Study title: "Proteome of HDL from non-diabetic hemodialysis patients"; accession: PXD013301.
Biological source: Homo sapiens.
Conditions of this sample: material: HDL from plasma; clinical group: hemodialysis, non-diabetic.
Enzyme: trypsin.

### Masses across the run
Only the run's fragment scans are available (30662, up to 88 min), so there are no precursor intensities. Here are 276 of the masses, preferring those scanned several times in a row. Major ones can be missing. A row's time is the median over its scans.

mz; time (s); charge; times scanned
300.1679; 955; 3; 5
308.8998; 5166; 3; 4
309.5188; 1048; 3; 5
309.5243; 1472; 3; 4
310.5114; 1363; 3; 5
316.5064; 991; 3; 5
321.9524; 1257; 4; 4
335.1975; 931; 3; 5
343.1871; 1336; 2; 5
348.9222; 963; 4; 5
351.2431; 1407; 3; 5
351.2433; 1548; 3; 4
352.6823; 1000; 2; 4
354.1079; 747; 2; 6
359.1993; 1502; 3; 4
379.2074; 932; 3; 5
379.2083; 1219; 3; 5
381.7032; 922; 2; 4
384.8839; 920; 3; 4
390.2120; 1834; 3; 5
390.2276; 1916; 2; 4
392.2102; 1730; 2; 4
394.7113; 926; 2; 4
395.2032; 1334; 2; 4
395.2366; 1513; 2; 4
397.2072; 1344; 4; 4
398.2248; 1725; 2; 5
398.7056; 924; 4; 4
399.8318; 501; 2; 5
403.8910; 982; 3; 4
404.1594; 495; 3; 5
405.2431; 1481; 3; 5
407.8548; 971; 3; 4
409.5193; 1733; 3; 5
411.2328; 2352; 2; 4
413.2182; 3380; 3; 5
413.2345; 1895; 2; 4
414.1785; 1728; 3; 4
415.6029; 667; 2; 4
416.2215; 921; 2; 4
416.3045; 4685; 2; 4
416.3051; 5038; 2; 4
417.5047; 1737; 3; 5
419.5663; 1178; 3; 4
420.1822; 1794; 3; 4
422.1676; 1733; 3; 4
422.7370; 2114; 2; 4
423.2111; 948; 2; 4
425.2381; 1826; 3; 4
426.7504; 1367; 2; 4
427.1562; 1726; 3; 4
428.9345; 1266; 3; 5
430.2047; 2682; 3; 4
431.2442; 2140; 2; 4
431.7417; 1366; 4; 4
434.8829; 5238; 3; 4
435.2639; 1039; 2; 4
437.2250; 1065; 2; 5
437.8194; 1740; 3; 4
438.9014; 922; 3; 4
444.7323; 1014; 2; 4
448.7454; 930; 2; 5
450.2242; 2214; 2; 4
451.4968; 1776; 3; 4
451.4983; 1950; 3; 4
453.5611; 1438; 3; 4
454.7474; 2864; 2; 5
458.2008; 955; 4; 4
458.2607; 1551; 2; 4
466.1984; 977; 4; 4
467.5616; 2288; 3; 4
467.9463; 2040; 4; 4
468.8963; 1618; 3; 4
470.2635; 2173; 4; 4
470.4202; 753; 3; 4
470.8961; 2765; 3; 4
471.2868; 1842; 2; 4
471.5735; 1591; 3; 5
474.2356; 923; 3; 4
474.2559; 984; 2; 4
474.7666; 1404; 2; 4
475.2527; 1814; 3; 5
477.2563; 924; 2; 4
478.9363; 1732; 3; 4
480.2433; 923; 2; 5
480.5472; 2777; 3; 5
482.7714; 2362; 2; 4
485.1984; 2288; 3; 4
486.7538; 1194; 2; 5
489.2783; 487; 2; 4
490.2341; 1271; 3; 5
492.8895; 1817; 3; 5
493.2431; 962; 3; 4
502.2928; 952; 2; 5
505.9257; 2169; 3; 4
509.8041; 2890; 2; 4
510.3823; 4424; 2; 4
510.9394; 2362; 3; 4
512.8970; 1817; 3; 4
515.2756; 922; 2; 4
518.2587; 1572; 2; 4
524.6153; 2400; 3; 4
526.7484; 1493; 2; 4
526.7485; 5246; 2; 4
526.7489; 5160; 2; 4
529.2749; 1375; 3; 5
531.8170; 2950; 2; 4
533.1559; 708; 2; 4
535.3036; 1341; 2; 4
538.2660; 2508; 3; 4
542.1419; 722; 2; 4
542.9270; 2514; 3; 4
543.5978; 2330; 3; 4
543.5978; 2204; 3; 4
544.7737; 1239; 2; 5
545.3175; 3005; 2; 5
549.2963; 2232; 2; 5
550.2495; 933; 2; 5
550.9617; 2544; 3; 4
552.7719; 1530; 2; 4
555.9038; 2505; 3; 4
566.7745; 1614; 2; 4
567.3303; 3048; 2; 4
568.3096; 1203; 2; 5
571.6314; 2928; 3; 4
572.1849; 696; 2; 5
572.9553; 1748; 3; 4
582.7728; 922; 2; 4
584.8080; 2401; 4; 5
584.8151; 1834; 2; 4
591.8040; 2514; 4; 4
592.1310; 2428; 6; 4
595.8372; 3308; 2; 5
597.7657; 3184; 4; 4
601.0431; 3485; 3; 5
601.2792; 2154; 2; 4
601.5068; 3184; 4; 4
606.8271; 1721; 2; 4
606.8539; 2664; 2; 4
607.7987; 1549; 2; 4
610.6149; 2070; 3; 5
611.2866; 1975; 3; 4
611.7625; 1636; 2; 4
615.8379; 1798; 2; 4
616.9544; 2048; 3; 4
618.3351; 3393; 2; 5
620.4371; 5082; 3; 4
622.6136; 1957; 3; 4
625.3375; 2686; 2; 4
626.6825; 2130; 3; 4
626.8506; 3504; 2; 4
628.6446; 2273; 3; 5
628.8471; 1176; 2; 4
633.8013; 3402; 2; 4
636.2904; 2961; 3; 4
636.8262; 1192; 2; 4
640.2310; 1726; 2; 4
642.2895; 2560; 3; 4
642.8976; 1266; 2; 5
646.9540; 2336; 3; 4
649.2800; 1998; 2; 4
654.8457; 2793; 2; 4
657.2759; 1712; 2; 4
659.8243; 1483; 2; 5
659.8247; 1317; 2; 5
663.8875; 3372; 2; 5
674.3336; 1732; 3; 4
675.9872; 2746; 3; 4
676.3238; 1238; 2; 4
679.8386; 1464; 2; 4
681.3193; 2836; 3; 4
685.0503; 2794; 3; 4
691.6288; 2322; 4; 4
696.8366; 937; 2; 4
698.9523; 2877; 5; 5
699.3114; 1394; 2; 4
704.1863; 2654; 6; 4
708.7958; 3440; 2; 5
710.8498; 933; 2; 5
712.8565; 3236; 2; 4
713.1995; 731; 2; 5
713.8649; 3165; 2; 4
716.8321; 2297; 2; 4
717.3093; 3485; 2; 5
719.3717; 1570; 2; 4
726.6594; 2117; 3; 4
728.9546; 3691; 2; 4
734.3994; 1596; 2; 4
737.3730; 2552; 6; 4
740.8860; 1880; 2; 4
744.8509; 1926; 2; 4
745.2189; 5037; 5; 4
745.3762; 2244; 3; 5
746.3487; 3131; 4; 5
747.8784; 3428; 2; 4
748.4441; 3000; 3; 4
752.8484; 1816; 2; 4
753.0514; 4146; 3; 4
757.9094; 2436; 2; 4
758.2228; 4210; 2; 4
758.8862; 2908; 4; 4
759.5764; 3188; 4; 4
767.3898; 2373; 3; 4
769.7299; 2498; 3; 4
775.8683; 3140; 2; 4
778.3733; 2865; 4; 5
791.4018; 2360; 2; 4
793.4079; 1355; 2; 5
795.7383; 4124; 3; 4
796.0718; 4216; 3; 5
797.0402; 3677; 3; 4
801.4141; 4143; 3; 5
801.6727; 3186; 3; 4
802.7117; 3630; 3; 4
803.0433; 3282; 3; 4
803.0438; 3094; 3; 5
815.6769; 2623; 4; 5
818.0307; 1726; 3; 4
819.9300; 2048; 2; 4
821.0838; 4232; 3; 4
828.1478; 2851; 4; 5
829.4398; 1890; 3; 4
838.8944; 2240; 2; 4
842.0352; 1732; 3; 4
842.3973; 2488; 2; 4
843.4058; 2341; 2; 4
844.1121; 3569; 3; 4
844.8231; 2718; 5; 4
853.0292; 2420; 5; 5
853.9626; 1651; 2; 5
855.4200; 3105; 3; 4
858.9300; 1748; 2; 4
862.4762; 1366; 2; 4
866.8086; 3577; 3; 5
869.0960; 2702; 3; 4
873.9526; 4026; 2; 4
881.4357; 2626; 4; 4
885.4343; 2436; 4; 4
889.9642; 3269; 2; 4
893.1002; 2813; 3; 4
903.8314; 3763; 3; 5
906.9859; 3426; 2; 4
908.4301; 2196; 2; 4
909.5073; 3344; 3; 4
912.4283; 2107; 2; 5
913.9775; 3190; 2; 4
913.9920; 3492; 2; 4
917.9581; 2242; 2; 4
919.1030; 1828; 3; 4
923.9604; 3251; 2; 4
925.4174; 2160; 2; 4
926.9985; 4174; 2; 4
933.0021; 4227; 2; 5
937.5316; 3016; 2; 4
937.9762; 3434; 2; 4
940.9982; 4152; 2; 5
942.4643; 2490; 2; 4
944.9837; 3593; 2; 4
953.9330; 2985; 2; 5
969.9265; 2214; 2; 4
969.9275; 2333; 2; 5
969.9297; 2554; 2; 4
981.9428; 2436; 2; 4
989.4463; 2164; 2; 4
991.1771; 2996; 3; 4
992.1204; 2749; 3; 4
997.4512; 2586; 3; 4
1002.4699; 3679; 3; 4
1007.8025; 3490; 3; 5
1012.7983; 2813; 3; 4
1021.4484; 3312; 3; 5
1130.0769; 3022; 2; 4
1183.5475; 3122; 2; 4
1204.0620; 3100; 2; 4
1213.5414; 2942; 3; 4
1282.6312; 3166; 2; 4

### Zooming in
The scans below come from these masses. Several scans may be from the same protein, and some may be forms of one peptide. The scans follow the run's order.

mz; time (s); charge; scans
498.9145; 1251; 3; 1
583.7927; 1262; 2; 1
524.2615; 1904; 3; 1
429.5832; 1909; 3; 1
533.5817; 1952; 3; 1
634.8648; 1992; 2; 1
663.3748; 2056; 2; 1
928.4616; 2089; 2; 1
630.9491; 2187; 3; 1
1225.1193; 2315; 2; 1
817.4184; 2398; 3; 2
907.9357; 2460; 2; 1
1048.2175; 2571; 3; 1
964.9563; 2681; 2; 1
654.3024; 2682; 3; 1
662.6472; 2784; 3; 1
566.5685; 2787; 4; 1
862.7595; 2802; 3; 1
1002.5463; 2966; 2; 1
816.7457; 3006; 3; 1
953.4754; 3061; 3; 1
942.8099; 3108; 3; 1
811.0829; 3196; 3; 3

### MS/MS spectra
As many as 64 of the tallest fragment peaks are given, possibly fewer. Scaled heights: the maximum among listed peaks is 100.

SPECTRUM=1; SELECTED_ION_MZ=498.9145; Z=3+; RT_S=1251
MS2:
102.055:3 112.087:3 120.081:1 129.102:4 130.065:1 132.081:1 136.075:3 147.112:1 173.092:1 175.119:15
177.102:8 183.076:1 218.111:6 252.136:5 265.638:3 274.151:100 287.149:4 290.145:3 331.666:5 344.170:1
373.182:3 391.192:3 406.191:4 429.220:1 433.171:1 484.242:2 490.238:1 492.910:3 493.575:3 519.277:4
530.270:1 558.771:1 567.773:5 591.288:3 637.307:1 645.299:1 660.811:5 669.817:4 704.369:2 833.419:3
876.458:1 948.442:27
Sequence: (+57.02)-FRETLEDTRDR
Confidence in the match: 60%
Other contenders: other (40%)
Protein: Apolipoprotein B-100 (APOB, P04114), if the peptide is right
What each peak is: 175.119 [y1+] | 290.145 [y2+] | 274.151 [y4++] | 331.666 [y5++] | 567.773 [y9++] | 490.238 [b3+] | 591.288 [b4+] | 704.369 [b5+] | 833.419 [b6+] | 948.442 [b7+] | 660.811 [b10++] | 429.220 [y3-NH3+] | 530.270 [y4-NH3+] | 265.638 [y4-NH3++] | 645.299 [y5-NH3+] | 558.771 [y9-H2O++] | 637.307 [y10-NH3++] | 344.170 [b2-NH3+] | 177.102 [a1+] | 492.910 [precursor-H2O+++] | 373.182 [internal DTR] | 102.055 [Imm-E] | 112.087 [Imm-R-NH3] | 120.081 [Imm-F]

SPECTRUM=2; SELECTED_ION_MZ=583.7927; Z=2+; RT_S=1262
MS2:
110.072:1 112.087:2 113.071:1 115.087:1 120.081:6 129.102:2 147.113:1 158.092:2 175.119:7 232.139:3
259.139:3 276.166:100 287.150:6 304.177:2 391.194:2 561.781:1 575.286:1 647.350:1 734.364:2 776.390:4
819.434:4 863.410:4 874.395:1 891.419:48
Sequence: FRETLEDTR
Confidence in the match: 99%
Protein: Apolipoprotein B-100 (APOB, P04114)
What each peak is: 175.119 [y1+] | 276.166 [y2+] | 391.194 [y3+] | 734.364 [y6+] | 863.410 [y7+] | 304.177 [b2+] | 647.350 [b5+] | 776.390 [b6+] | 891.419 [b7+] | 158.092 [y1-NH3+] | 259.139 [y2-NH3+] | 287.150 [b2-NH3+] | 874.395 [b7-NH3+] | 575.286 [precursor-NH3++] | 112.087 [Imm-R-NH3] | 120.081 [Imm-F]

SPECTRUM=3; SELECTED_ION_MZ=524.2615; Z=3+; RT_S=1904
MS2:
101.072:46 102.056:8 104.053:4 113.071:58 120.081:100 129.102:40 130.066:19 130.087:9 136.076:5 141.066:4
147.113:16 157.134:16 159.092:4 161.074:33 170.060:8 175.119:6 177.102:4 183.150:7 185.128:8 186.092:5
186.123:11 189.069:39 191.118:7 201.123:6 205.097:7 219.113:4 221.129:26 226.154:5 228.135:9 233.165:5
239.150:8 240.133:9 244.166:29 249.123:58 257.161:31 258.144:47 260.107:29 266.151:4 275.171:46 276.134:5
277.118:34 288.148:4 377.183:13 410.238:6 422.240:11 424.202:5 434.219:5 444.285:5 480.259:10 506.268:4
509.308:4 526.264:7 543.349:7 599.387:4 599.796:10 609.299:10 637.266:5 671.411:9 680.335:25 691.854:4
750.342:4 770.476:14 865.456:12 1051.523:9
Sequence: GMALFGEGKAEFTGR
Confidence in the match: 99%
Protein: Apolipoprotein B-100 (APOB, P04114)
What each peak is: 175.119 [y1+] | 480.259 [y4+] | 609.299 [y5+] | 680.335 [y6+] | 865.456 [y8+] | 1051.523 [y10+] | 526.264 [y10++] | 599.796 [y11++] | 691.854 [y13++] | 189.069 [b2+] | 260.107 [b3+] | 161.074 [a2+] | 257.161 [internal GKA] | 102.056 [Imm-E] | 104.053 [Imm-M] | 120.081 [Imm-F]

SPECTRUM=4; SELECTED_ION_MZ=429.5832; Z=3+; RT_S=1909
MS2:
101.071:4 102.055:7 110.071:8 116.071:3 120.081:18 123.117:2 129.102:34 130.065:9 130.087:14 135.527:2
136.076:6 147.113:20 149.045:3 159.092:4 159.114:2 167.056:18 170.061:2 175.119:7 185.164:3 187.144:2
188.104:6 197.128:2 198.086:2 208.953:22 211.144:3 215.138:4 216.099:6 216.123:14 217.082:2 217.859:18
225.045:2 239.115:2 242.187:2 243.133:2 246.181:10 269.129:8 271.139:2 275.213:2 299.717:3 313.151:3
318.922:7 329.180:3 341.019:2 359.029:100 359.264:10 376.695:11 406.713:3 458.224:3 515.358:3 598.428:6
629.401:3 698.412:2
Sequence: NTLELSNGVIVK
Confidence in the match: 99%
Protein: Apolipoprotein B-100 (APOB, P04114)
What each peak is: 147.113 [y1+] | 246.181 [y2+] | 359.264 [y3+] | 515.358 [y5+] | 629.401 [y6+] | 216.099 [b2+] | 329.180 [b3+] | 458.224 [b4+] | 129.102 [y1-H2O+] | 130.087 [y1-NH3+] | 698.412 [y7-H2O+] | 198.086 [b2-H2O+] | 188.104 [a2+] | 102.055 [Imm-E]

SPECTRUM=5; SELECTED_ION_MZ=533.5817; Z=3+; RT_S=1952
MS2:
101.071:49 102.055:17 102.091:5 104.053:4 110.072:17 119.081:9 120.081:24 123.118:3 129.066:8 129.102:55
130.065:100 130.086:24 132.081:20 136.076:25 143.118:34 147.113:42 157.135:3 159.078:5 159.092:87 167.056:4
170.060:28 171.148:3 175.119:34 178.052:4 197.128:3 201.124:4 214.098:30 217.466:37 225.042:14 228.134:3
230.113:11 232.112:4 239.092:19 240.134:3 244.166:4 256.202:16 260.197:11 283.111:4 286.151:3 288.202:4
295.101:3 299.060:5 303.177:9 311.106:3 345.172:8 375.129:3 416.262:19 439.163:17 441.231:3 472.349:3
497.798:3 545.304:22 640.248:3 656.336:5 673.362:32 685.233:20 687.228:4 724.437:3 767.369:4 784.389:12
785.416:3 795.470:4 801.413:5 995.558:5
Sequence: M(+15.99)YQMDIQQELQR
Confidence in the match: 98%
Protein: Apolipoprotein B-100 (APOB, P04114)
What each peak is: 175.119 [y1+] | 303.177 [y2+] | 416.262 [y3+] | 545.304 [y4+] | 673.362 [y5+] | 311.106 [b2+] | 439.163 [b3+] | 685.233 [b5+] | 286.151 [y2-NH3+] | 656.336 [y5-NH3+] | 784.389 [y6-NH3+] | 283.111 [a2+] | 101.071 [Imm-Q] | 102.055 [Imm-E] | 104.053 [Imm-M] | 136.076 [Imm-Y]

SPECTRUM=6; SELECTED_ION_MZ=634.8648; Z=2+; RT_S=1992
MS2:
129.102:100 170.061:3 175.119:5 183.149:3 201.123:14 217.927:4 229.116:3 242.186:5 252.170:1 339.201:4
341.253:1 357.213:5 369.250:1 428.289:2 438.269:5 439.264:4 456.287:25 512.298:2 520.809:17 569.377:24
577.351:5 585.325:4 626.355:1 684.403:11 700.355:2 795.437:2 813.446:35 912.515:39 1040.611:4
Sequence: DLKVEDIPLAR
Confidence in the match: 99%
Protein: Apolipoprotein B-100 (APOB, P04114)
What each peak is: 175.119 [y1+] | 569.377 [y5+] | 684.403 [y6+] | 912.515 [y8+] | 1040.611 [y9+] | 520.809 [y9++] | 577.351 [y10++] | 229.116 [b2+] | 357.213 [b3+] | 456.287 [b4+] | 585.325 [b5+] | 700.355 [b6+] | 339.201 [b3-H2O+] | 438.269 [b4-H2O+] | 201.123 [a2+] | 428.289 [a4+] | 626.355 [precursor-NH3++] | 242.186 [internal LK] | 341.253 [internal LKV]

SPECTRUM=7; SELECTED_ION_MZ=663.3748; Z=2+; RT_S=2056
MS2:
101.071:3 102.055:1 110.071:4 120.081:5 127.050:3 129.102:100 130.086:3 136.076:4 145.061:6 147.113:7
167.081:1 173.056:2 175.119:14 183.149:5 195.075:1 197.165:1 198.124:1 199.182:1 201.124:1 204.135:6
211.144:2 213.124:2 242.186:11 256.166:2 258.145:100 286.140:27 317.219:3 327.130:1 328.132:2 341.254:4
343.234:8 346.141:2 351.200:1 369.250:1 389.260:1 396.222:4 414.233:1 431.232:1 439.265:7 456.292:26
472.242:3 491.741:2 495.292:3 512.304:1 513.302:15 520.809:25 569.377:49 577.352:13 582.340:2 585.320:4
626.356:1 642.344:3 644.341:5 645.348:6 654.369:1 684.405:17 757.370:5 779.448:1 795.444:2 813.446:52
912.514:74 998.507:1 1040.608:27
Relative to scan 6, the neutral mass is about 57.02 Da heavier. Recurring here: that scan's y1+, y5+, y6+, y8+, y9+, y9++ and y10++. Shifted by that mass: that scan's b2+ to 286.140, b3+ to 414.233, b4+ to 513.302, b5+ to 642.344, b6+ to 757.370.
Sequence: (+57.02)-DLKVEDIPLAR
Confidence in the match: 50%
Other contenders: D(+57.02)LKVEDIPLAR (40%)
The doubt is over which residue is modified.
Protein: Apolipoprotein B-100 (APOB, P04114)
What each peak is for the first candidate: 175.119 [y1+] | 456.292 [y4+] | 569.377 [y5+] | 684.405 [y6+] | 813.446 [y7+] | 912.514 [y8+] | 1040.608 [y9+] | 520.809 [y9++] | 577.352 [y10++] | 173.056 [b1+] | 286.140 [b2+] | 414.233 [b3+] | 513.302 [b4+] | 642.344 [b5+] | 757.370 [b6+] | 439.265 [y4-NH3+] | 396.222 [b3-H2O+] | 495.292 [b4-H2O+] | 145.061 [a1+] | 258.145 [a2+] | 654.369 [precursor-H2O++] | 183.149 [internal IP-CO] | 211.144 [internal IP] | 242.186 [internal LK] | 341.254 [internal LKV] | 472.242 [internal KVED] | 102.055 [Imm-E]

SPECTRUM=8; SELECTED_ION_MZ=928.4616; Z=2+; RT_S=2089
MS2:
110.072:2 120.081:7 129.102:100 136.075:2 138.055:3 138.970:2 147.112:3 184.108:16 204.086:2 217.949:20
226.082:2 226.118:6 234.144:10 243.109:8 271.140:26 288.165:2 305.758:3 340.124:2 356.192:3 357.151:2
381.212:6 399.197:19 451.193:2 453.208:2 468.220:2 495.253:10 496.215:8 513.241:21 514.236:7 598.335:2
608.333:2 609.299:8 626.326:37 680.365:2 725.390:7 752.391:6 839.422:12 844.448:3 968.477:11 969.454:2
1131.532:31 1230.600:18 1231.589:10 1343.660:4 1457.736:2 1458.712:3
Sequence: (+57.02)-VNQNLVYESGSLNFSK
Confidence in the match: 70%
Other contenders: other (30%)
Protein: Apolipoprotein B-100 (APOB, P04114), if the peptide is right
What each peak is: 147.112 [y1+] | 234.144 [y2+] | 381.212 [y3+] | 495.253 [y4+] | 608.333 [y5+] | 752.391 [y7+] | 839.422 [y8+] | 968.477 [y9+] | 1131.532 [y10+] | 1230.600 [y11+] | 1343.660 [y12+] | 1457.736 [y13+] | 271.140 [b2+] | 399.197 [b3+] | 513.241 [b4+] | 626.326 [b5+] | 725.390 [b6+] | 496.215 [b4-NH3+] | 609.299 [b5-NH3+] | 129.102 [a1+] | 243.109 [internal NQ] | 356.192 [internal QNL] | 357.151 [internal NQN] | 120.081 [Imm-F] | 136.075 [Imm-Y]

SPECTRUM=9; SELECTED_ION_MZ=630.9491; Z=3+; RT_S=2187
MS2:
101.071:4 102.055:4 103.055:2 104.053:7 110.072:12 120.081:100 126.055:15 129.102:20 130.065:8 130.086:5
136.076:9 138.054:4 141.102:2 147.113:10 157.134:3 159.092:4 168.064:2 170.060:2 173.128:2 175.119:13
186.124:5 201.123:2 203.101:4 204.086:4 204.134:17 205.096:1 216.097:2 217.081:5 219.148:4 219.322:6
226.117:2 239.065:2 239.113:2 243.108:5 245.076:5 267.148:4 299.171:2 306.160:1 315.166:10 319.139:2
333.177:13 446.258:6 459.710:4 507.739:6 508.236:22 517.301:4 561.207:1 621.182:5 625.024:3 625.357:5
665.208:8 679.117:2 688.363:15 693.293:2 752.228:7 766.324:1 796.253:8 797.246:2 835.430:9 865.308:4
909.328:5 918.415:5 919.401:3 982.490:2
Sequence: TEHGSEMLFFGNAIEGK, carrying an aluminium ion in place of three protons (+23.958 Da) at an undetermined site
Confidence in the match: 90%
Protein: Apolipoprotein B-100 (APOB, P04114)
What each peak is: 147.113 [y1+] | 204.134 [y2+] | 333.177 [y3+] | 446.258 [y4+] | 517.301 [y5+] | 688.363 [y7+] | 835.430 [y8+] | 982.490 [y9+] | 665.208 [b6+] | 796.253 [b7+] | 909.328 [b8+] | 129.102 [y1-H2O+] | 130.086 [y1-NH3+] | 186.124 [y2-H2O+] | 315.166 [y3-H2O+] | 205.096 [internal FG] | 217.081 [internal SE] | 243.108 [internal GNA] | 299.171 [internal NAI] | 319.139 [internal FGN] | 102.055 [Imm-E] | 104.053 [Imm-M] | 110.072 [Imm-H] | 120.081 [Imm-F]

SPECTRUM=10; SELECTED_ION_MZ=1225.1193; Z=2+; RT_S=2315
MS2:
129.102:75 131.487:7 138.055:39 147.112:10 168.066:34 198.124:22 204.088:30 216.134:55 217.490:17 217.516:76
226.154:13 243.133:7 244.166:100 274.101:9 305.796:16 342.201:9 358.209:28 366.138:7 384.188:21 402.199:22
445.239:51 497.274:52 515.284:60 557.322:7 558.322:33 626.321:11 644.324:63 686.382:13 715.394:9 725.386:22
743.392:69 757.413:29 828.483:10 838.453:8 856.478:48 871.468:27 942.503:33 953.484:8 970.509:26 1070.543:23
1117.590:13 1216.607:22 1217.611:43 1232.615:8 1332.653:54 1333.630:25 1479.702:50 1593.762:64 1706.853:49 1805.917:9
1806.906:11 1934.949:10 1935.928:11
Sequence: GESKLEVLNFDFQANAQLSNPK
Confidence in the match: 99%
Protein: Apolipoprotein B-100 (APOB, P04114)
What each peak is: 147.112 [y1+] | 244.166 [y2+] | 358.209 [y3+] | 445.239 [y4+] | 558.322 [y5+] | 686.382 [y6+] | 757.413 [y7+] | 871.468 [y8+] | 942.503 [y9+] | 1070.543 [y10+] | 1217.611 [y11+] | 1332.653 [y12+] | 1479.702 [y13+] | 1593.762 [y14+] | 1706.853 [y15+] | 1805.917 [y16+] | 1934.949 [y17+] | 274.101 [b3+] | 402.199 [b4+] | 515.284 [b5+] | 644.324 [b6+] | 743.392 [b7+] | 856.478 [b8+] | 970.509 [b9+] | 1117.590 [b10+] | 1232.615 [b11+] | 129.102 [y1-H2O+] | 226.154 [y2-H2O+] | 384.188 [b4-H2O+] | 497.274 [b5-H2O+] | 626.321 [b6-H2O+] | 725.386 [b7-H2O+] | 838.453 [b8-H2O+] | 953.484 [b9-NH3+] | 715.394 [a7+] | 828.483 [a8+] | 1216.607 [precursor-NH3++] | 198.124 [internal SK-H2O] | 216.134 [internal SK] | 243.133 [internal LE] | 342.201 [internal LEV] | 1806.906 [y16+ 13C]

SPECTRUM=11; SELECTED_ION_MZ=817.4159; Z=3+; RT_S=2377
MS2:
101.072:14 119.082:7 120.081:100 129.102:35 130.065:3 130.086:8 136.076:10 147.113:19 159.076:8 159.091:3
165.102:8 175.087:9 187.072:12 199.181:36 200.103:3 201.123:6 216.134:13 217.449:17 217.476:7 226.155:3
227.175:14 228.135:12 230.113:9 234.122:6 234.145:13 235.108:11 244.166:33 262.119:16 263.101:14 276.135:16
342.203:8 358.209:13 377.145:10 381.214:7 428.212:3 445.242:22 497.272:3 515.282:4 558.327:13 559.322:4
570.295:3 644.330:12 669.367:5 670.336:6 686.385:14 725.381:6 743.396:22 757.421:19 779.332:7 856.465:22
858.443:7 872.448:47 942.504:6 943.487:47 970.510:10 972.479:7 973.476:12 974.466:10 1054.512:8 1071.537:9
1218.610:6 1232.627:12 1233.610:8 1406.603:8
Relative to scan 10, this peptide measures about 1.00 Da heavier. The peaks in common include that scan's b11+, y1+, y2+, y3+, y4+, y5+, y6+ and y7+. Moved by the same mass: scan 10's y9+ to 943.487, y10+ to 1071.537, y11+ to 1218.610.
Sequence: GESKLEVLNFDFQAN(+0.98)AQLSNPK
Confidence in the match: 90%
Protein: Apolipoprotein B-100 (APOB, P04114)
What each peak is: 147.113 [y1+] | 244.166 [y2+] | 358.209 [y3+] | 445.242 [y4+] | 558.327 [y5+] | 686.385 [y6+] | 757.421 [y7+] | 872.448 [y8+] | 943.487 [y9+] | 1071.537 [y10+] | 1218.610 [y11+] | 187.072 [b2+] | 515.282 [b5+] | 644.330 [b6+] | 743.396 [b7+] | 970.510 [b9+] | 1232.627 [b11+] | 129.102 [y1-H2O+] | 130.086 [y1-NH3+] | 226.155 [y2-H2O+] | 428.212 [y4-NH3+] | 669.367 [y6-NH3+] | 1054.512 [y10-NH3+] | 497.272 [b5-H2O+] | 725.381 [b7-H2O+] | 159.076 [a2+] | 200.103 [internal QA] | 201.123 [internal LS] | 216.134 [internal SK] | 228.135 [internal LN] | 234.122 [internal NF-CO] | 235.108 [internal FD-CO] | 262.119 [internal NF] | 263.101 [internal FD] | 276.135 [internal FQ] | 342.203 [internal LEV] | 377.145 [internal NFD] | 101.072 [Imm-Q] | 120.081 [Imm-F]

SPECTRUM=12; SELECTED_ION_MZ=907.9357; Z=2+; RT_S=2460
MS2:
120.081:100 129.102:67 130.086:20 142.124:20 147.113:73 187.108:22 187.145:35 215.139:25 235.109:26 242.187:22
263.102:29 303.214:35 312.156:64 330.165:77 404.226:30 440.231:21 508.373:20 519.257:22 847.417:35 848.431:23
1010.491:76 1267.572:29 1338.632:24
Sequence: LTDFAEQYSIQDWAK
Confidence in the match: 99%
Protein: Apolipoprotein B-100 (APOB, P04114)
What each peak is: 147.113 [y1+] | 404.226 [y3+] | 519.257 [y4+] | 847.417 [y7+] | 1010.491 [y8+] | 1338.632 [y11+] | 215.139 [b2+] | 330.165 [b3+] | 129.102 [y1-H2O+] | 130.086 [y1-NH3+] | 312.156 [b3-H2O+] | 187.145 [a2+] | 235.109 [internal DF-CO] | 263.102 [internal DF] | 120.081 [Imm-F]

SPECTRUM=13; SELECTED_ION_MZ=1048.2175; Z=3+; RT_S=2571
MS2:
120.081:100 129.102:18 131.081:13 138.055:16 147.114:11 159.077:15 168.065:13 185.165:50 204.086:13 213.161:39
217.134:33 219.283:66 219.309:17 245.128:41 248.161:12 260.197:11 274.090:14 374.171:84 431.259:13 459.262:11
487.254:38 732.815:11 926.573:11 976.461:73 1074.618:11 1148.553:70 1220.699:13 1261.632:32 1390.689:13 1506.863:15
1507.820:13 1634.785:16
Sequence: VIGTLKNSLFFSAQPFEITASTNNEGNLK as its M+2 isotope
Confidence in the match: 85%
Other contenders: other (15%)
Protein: Apolipoprotein B-100 (APOB, P04114)
What each peak is: 147.114 [y1+] | 260.197 [y2+] | 431.259 [y4+] | 976.461 [y9+] | 1148.553 [y11+] | 1261.632 [y12+] | 1390.689 [y13+] | 1634.785 [y15+] | 213.161 [b2+] | 926.573 [b9+] | 1220.699 [b11+] | 129.102 [y1-H2O+] | 185.165 [a2+] | 131.081 [internal GT-CO] | 159.077 [internal GT] | 217.134 [internal PF-CO] | 245.128 [internal PF] | 374.171 [internal PFE] | 487.254 [internal PFEI] | 120.081 [Imm-F]

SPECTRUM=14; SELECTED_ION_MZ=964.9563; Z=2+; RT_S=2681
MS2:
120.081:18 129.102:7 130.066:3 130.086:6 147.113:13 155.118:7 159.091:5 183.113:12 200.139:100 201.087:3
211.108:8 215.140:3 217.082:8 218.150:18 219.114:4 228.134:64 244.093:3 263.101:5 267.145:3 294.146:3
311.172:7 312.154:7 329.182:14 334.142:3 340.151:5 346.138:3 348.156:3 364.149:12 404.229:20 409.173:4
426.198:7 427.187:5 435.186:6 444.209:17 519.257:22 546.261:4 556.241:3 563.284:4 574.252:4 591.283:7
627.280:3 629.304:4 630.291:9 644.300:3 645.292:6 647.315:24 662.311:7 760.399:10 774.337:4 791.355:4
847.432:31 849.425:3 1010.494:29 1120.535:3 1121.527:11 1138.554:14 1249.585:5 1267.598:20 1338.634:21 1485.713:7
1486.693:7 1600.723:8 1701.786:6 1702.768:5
Relative to scan 12, this peptide measures about 114.04 Da heavier. Shared peaks include that scan's y1+, y3+, y4+, y7+, y8+ and y11+. Moved by the same mass: scan 12's b2+ to 329.182 (b3+ here), b3+ to 444.209 (b4+ here).
Sequence: NLTDFAEQYSIQDWAK
Confidence in the match: 99%
Protein: Apolipoprotein B-100 (APOB, P04114)
What each peak is: 147.113 [y1+] | 218.150 [y2+] | 404.229 [y3+] | 519.257 [y4+] | 647.315 [y5+] | 760.399 [y6+] | 847.432 [y7+] | 1010.494 [y8+] | 1138.554 [y9+] | 1267.598 [y10+] | 1338.634 [y11+] | 1485.713 [y12+] | 1600.723 [y13+] | 1701.786 [y14+] | 228.134 [b2+] | 329.182 [b3+] | 444.209 [b4+] | 591.283 [b5+] | 662.311 [b6+] | 791.355 [b7+] | 129.102 [y1-H2O+] | 130.086 [y1-NH3+] | 629.304 [y5-H2O+] | 630.291 [y5-NH3+] | 1120.535 [y9-H2O+] | 1121.527 [y9-NH3+] | 1249.585 [y10-H2O+] | 211.108 [b2-NH3+] | 311.172 [b3-H2O+] | 312.154 [b3-NH3+] | 426.198 [b4-H2O+] | 427.187 [b4-NH3+] | 574.252 [b5-NH3+] | 644.300 [b6-H2O+] | 645.292 [b6-NH3+] | 774.337 [b7-NH3+] | 200.139 [a2+] | 563.284 [a5+] | 201.087 [internal AE] | 215.140 [internal LT] | 217.082 [internal TD] | 219.114 [internal FA] | 244.093 [internal QD] | 263.101 [internal DF] | 334.142 [internal DFA] | 346.138 [internal TDF-H2O] | 348.156 [internal FAE] | 364.149 [internal TDF] | 435.186 [internal TDFA] | 120.081 [Imm-F] | 159.091 [Imm-W]

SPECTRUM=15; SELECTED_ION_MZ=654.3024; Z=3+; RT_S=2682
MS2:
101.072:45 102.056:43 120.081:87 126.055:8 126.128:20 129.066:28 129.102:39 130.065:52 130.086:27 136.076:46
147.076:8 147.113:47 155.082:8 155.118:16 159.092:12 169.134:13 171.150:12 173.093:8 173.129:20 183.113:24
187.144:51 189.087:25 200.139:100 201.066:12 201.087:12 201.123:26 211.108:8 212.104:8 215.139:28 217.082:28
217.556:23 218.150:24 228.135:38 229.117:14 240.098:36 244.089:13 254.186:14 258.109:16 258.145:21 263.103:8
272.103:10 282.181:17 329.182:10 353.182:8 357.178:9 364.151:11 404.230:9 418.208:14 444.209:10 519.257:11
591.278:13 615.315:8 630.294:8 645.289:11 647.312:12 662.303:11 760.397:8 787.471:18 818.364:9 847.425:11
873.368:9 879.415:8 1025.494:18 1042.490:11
Sequence: unknown

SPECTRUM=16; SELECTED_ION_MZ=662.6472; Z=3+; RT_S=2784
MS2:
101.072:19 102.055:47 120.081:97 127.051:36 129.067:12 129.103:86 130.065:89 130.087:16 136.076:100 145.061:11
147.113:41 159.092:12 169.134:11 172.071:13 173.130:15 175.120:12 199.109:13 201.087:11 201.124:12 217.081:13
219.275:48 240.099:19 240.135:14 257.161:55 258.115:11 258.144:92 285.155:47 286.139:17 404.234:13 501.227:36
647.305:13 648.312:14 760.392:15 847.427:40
Compared with scan 14, the neutral mass is about 57.02 Da heavier. The peaks in common include that scan's y1+, y3+, y5+, y6+ and y7+. Shifted by that mass: scan 14's b2+ to 285.155, b4+ to 501.227.
Sequence: (+57.02)-NLTDFAEQYSIQDWAK
Confidence in the match: 90%
Protein: Apolipoprotein B-100 (APOB, P04114)
What each peak is: 147.113 [y1+] | 404.234 [y3+] | 647.305 [y5+] | 760.392 [y6+] | 847.427 [y7+] | 172.071 [b1+] | 285.155 [b2+] | 501.227 [b4+] | 129.103 [y1-H2O+] | 130.087 [y1-NH3+] | 201.124 [y2-NH3+] | 257.161 [a2+] | 201.087 [internal AE] | 217.081 [internal TD] | 101.072 [Imm-Q] | 102.055 [Imm-E] | 120.081 [Imm-F] | 136.076 [Imm-Y] | 159.092 [Imm-W]

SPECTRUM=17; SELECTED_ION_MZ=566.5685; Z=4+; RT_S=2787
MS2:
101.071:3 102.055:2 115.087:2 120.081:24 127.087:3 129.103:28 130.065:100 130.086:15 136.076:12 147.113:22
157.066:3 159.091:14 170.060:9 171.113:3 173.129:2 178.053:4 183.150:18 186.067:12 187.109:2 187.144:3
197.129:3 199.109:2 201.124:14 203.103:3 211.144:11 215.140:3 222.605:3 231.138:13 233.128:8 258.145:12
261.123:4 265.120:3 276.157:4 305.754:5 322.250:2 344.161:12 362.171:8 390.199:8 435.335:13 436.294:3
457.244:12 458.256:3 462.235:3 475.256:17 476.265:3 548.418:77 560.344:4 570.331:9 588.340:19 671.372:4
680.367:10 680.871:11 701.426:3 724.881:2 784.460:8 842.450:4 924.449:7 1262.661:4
Sequence: LPYTIITTPPLKDFSLWEK as its M+1 isotope
Confidence in the match: 99%
Protein: Apolipoprotein B-100 (APOB, P04114)
What each peak is: 147.113 [y1+] | 276.157 [y2+] | 462.235 [y3+] | 924.449 [y7+] | 680.367 [y11++] | 211.144 [b2+] | 475.256 [b4+] | 588.340 [b5+] | 701.426 [b6+] | 129.103 [y1-H2O+] | 130.086 [y1-NH3+] | 258.145 [y2-H2O+] | 671.372 [y11-H2O++] | 457.244 [b4-H2O+] | 570.331 [b5-H2O+] | 784.460 [b7-H2O+] | 183.150 [a2+] | 560.344 [a5+] | 344.161 [internal PYT-H2O] | 362.171 [internal PYT] | 436.294 [internal PPLK] | 102.055 [Imm-E] | 120.081 [Imm-F] | 136.076 [Imm-Y] | 159.091 [Imm-W] | 680.871 [y11++ 13C]

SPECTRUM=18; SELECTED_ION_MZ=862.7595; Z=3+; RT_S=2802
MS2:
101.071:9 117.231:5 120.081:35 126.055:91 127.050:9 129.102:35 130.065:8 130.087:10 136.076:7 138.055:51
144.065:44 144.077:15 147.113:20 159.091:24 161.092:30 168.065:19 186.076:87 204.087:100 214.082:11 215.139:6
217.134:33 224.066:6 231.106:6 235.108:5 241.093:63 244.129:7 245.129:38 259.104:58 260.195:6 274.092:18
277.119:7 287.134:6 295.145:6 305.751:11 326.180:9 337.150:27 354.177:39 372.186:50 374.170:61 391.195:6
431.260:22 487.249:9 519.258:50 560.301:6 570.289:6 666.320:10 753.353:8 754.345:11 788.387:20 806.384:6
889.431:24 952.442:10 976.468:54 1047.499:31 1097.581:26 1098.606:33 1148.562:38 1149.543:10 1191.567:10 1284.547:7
Sequence: (+57.02)-NSLFFSAQPFEITASTNNEGNLK
Confidence in the match: 40%
Other contenders: other (60%)
Protein: Apolipoprotein B-100 (APOB, P04114), if the peptide is right
What each peak is: 147.113 [y1+] | 260.195 [y2+] | 431.260 [y4+] | 560.301 [y5+] | 788.387 [y7+] | 889.431 [y8+] | 976.468 [y9+] | 1047.499 [y10+] | 1148.562 [y11+] | 259.104 [b2+] | 372.186 [b3+] | 519.258 [b4+] | 666.320 [b5+] | 753.353 [b6+] | 952.442 [b8+] | 129.102 [y1-H2O+] | 130.087 [y1-NH3+] | 241.093 [b2-H2O+] | 354.177 [b3-H2O+] | 806.384 [b7-H2O+] | 144.077 [a1+] | 231.106 [a2+] | 287.134 [internal SAQ] | 374.170 [internal PFE] | 487.249 [internal PFEI] | 101.071 [Imm-Q] | 120.081 [Imm-F]

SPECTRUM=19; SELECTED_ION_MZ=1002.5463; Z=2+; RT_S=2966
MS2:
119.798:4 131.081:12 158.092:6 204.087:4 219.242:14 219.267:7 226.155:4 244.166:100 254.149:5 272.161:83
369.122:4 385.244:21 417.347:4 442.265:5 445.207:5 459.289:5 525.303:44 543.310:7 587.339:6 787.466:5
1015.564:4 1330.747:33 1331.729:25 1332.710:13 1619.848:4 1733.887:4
Sequence: (+57.02)-TILGTMPAFEVSLQALQK
Confidence in the match: 75%
Other contenders: other (25%)
Protein: Apolipoprotein B-100 (APOB, P04114), if the peptide is right
What each peak is: 459.289 [y4+] | 587.339 [y5+] | 787.466 [y7+] | 1015.564 [y9+] | 1330.747 [y12+] | 1619.848 [y15+] | 272.161 [b2+] | 385.244 [b3+] | 442.265 [b4+] | 543.310 [b5+] | 254.149 [b2-H2O+] | 525.303 [b5-H2O+] | 131.081 [a1+] | 244.166 [a2+] | 445.207 [internal PAFE]

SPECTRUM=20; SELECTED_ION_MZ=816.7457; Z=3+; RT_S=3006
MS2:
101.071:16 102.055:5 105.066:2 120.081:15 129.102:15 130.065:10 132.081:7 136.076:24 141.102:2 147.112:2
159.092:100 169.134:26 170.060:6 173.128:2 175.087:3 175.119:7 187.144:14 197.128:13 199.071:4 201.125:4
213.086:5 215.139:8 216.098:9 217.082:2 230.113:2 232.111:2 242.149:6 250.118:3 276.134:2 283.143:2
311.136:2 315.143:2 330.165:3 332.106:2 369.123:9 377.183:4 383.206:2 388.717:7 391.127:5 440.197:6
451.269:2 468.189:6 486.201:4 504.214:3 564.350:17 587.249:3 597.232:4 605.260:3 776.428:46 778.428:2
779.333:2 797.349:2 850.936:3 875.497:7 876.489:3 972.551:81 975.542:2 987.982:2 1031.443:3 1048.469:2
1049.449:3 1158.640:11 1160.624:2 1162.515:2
Sequence: TIDQM(+15.99)LN(+0.98)SELQWPVPDIYLR
Confidence in the match: 75%
Other contenders: TIDQM(+15.99)LNSELQWPVPDIYLR as its M+1 isotope (15%)
The 1 Da shift has two readings: isotope or deamidation.
Protein: Apolipoprotein B-100 (APOB, P04114)
What each peak is for the first candidate: 175.119 [y1+] | 451.269 [y3+] | 564.350 [y4+] | 776.428 [y6+] | 388.717 [y6++] | 875.497 [y7+] | 972.551 [y8+] | 1158.640 [y9+] | 215.139 [b2+] | 330.165 [b3+] | 605.260 [b5+] | 1049.449 [b9+] | 1162.515 [b10+] | 197.128 [b2-H2O+] | 587.249 [b5-H2O+] | 1031.443 [b9-H2O+] | 187.144 [a2+] | 199.071 [internal SE-H2O] | 213.086 [internal PD] | 217.082 [internal SE] | 242.149 [internal LQ] | 315.143 [internal QW] | 332.106 [internal N(+0.98)SE] | 383.206 [internal WPV] | 391.127 [internal DQM(+15.99)] | 504.214 [internal IDQM(+15.99)] | 101.071 [Imm-Q] | 102.055 [Imm-E] | 136.076 [Imm-Y] | 159.092 [Imm-W]

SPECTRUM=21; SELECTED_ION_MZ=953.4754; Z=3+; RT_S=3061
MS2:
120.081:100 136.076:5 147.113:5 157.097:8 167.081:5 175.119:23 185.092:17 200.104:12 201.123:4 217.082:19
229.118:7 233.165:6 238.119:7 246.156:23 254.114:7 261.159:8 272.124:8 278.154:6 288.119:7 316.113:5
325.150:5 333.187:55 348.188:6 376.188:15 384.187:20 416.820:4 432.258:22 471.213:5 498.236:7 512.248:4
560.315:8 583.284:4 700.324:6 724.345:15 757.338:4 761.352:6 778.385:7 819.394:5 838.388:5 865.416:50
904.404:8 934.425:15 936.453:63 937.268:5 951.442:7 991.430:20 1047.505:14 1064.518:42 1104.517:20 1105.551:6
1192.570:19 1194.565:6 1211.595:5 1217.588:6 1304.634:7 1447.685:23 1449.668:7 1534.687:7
Sequence: IDFLNNYALFLSPSAQQASW(+31.99)QVSAR
Confidence in the match: 90%
Protein: Apolipoprotein B-100 (APOB, P04114)
What each peak is: 175.119 [y1+] | 246.156 [y2+] | 333.187 [y3+] | 432.258 [y4+] | 560.315 [y5+] | 778.385 [y6+] | 865.416 [y7+] | 936.453 [y8+] | 1064.518 [y9+] | 1192.570 [y10+] | 1447.685 [y13+] | 724.345 [y13++] | 229.118 [b2+] | 376.188 [b3+] | 1211.595 [b10+] | 761.352 [y6-NH3+] | 700.324 [b6-NH3+] | 934.425 [b8-NH3+] | 1047.505 [b9-NH3+] | 201.123 [a2+] | 348.188 [a3+] | 157.097 [internal SP-CO] | 167.081 [internal SP-H2O] | 185.092 [internal SP] | 200.104 [internal AQ] | 233.165 [internal FL-CO] | 254.114 [internal SPS-H2O] | 261.159 [internal FL] | 272.124 [internal SPS] | 384.187 [internal PSAQ] | 512.248 [internal PSAQQ] | 583.284 [internal PSAQQA] | 120.081 [Imm-F] | 136.076 [Imm-Y]

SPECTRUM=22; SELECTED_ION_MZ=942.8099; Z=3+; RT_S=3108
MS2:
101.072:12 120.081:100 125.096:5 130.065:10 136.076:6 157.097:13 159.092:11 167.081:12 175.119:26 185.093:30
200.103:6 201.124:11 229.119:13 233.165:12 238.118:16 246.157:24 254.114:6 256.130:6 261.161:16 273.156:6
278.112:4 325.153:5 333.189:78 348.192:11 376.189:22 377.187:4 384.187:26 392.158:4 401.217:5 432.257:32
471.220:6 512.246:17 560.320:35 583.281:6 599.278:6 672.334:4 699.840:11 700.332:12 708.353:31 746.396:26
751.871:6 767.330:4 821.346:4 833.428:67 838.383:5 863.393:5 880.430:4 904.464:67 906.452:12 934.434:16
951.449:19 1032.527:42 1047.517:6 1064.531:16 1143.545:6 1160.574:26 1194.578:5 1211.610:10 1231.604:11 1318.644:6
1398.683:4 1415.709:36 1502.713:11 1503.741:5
Relative to scan 21, this peptide measures about 32.00 Da lighter. The peaks in common include scan 21's b2+, b3+, b10+, y1+, y2+, y3+, y4+ and y5+. Shifted by that mass: that scan's y6+ to 746.396, y7+ to 833.428, y8+ to 904.464, y9+ to 1032.527, y10+ to 1160.574.
Sequence: IDFLNNYALFLSPSAQQASWQVSAR
Confidence in the match: 99%
Protein: Apolipoprotein B-100 (APOB, P04114)
What each peak is: 175.119 [y1+] | 246.157 [y2+] | 333.189 [y3+] | 432.257 [y4+] | 560.320 [y5+] | 746.396 [y6+] | 833.428 [y7+] | 904.464 [y8+] | 1032.527 [y9+] | 1160.574 [y10+] | 1231.604 [y11+] | 1318.644 [y12+] | 1415.709 [y13+] | 708.353 [y13++] | 1502.713 [y14+] | 751.871 [y14++] | 229.119 [b2+] | 376.189 [b3+] | 880.430 [b7+] | 951.449 [b8+] | 1064.531 [b9+] | 1211.610 [b10+] | 1143.545 [y10-NH3+] | 1398.683 [y13-NH3+] | 699.840 [y13-NH3++] | 700.332 [b6-NH3+] | 863.393 [b7-NH3+] | 934.434 [b8-NH3+] | 1047.517 [b9-NH3+] | 1194.578 [b10-NH3+] | 201.124 [a2+] | 348.192 [a3+] | 157.097 [internal SP-CO] | 167.081 [internal SP-H2O] | 185.093 [internal SP] | 200.103 [internal AQ] | 233.165 [internal FL-CO] | 238.118 [internal PSA-H2O] | 256.130 [internal PSA] | 261.161 [internal FL] | 278.112 [internal NY] | 384.187 [internal PSAQ] | 392.158 [internal NNY] | 512.246 [internal PSAQQ] | 583.281 [internal PSAQQA] | 101.072 [Imm-Q] | 120.081 [Imm-F] | 136.076 [Imm-Y] | 159.092 [Imm-W]

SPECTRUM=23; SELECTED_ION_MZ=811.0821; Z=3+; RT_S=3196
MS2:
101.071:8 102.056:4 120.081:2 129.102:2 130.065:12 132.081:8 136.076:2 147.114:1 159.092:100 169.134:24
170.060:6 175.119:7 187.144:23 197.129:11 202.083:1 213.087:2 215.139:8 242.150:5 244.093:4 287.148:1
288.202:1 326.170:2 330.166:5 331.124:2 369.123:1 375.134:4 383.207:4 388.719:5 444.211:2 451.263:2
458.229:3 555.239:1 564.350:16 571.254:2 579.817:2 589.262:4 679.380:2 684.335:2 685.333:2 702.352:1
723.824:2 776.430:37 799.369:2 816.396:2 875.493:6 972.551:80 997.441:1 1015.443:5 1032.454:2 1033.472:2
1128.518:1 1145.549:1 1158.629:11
Sequence: TIDQMLNSELQWPVPDIYLR
Confidence in the match: 99%
Protein: Apolipoprotein B-100 (APOB, P04114)
What each peak is: 175.119 [y1+] | 288.202 [y2+] | 451.263 [y3+] | 564.350 [y4+] | 679.380 [y5+] | 776.430 [y6+] | 388.719 [y6++] | 875.493 [y7+] | 972.551 [y8+] | 1158.629 [y9+] | 579.817 [y9++] | 215.139 [b2+] | 330.166 [b3+] | 458.229 [b4+] | 589.262 [b5+] | 702.352 [b6+] | 816.396 [b7+] | 1032.454 [b9+] | 1145.549 [b10+] | 197.129 [b2-H2O+] | 571.254 [b5-H2O+] | 684.335 [b6-H2O+] | 685.333 [b6-NH3+] | 799.369 [b7-NH3+] | 1015.443 [b9-NH3+] | 1128.518 [b10-NH3+] | 187.144 [a2+] | 202.083 [internal NS] | 213.087 [internal PD] | 242.150 [internal LQ] | 244.093 [internal DQ] | 326.170 [internal PDI] | 331.124 [internal NSE] | 375.134 [internal DQM] | 383.207 [internal WPV] | 444.211 [internal LNSE] | 101.071 [Imm-Q] | 102.056 [Imm-E] | 136.076 [Imm-Y] | 159.092 [Imm-W]

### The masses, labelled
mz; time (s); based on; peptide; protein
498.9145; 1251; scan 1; (+57.02)-FRETLEDTRDR (uncertain); APOB, if the peptide is right
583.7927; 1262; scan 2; FRETLEDTR; APOB
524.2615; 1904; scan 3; GMALFGEGKAEFTGR; APOB
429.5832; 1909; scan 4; NTLELSNGVIVK; APOB
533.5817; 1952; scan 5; M(+15.99)YQMDIQQELQR; APOB
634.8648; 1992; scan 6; DLKVEDIPLAR; APOB
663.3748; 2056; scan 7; (+57.02)-DLKVEDIPLAR (site uncertain); APOB
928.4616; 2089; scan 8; (+57.02)-VNQNLVYESGSLNFSK (uncertain); APOB, if the peptide is right
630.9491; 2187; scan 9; TEHGSEMLFFGNAIEGK plus an aluminium ion in place of three protons (+23.958 Da), site not determined; APOB
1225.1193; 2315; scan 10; GESKLEVLNFDFQANAQLSNPK; APOB
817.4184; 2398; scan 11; GESKLEVLNFDFQAN(+0.98)AQLSNPK; APOB
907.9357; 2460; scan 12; LTDFAEQYSIQDWAK; APOB
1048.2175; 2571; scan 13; VIGTLKNSLFFSAQPFEITASTNNEGNLK as its M+2 isotope; APOB
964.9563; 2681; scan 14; NLTDFAEQYSIQDWAK; APOB
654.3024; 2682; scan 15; not assigned; -
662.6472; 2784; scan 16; (+57.02)-NLTDFAEQYSIQDWAK; APOB
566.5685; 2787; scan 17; LPYTIITTPPLKDFSLWEK as its M+1 isotope; APOB
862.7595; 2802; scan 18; (+57.02)-NSLFFSAQPFEITASTNNEGNLK (only a guess); APOB, if the peptide is right
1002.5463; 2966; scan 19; (+57.02)-TILGTMPAFEVSLQALQK (uncertain); APOB, if the peptide is right
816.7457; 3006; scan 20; TIDQM(+15.99)LN(+0.98)SELQWPVPDIYLR (uncertain); APOB
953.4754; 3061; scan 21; IDFLNNYALFLSPSAQQASW(+31.99)QVSAR; APOB
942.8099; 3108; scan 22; IDFLNNYALFLSPSAQQASWQVSAR; APOB
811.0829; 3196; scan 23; TIDQMLNSELQWPVPDIYLR; APOB

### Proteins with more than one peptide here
- Scans 2, 3, 4, 5, 6, 7, 9, 10, 11, 12, 13, 14, 16, 17, 20, 21, 22 and 23: 13 peptides of Apolipoprotein B-100 (APOB, P04114). These scans cover residues 2512-2520, 2523-2534, 2560-2575, 2675-2705, 2797-2818, 2837-2853, 2865-2876, 3006-3020, 3029-3057, 3068-3092 and 3137-3155 of its 4563 residues. Scans 1, 8, 18 and 19 may belong here too.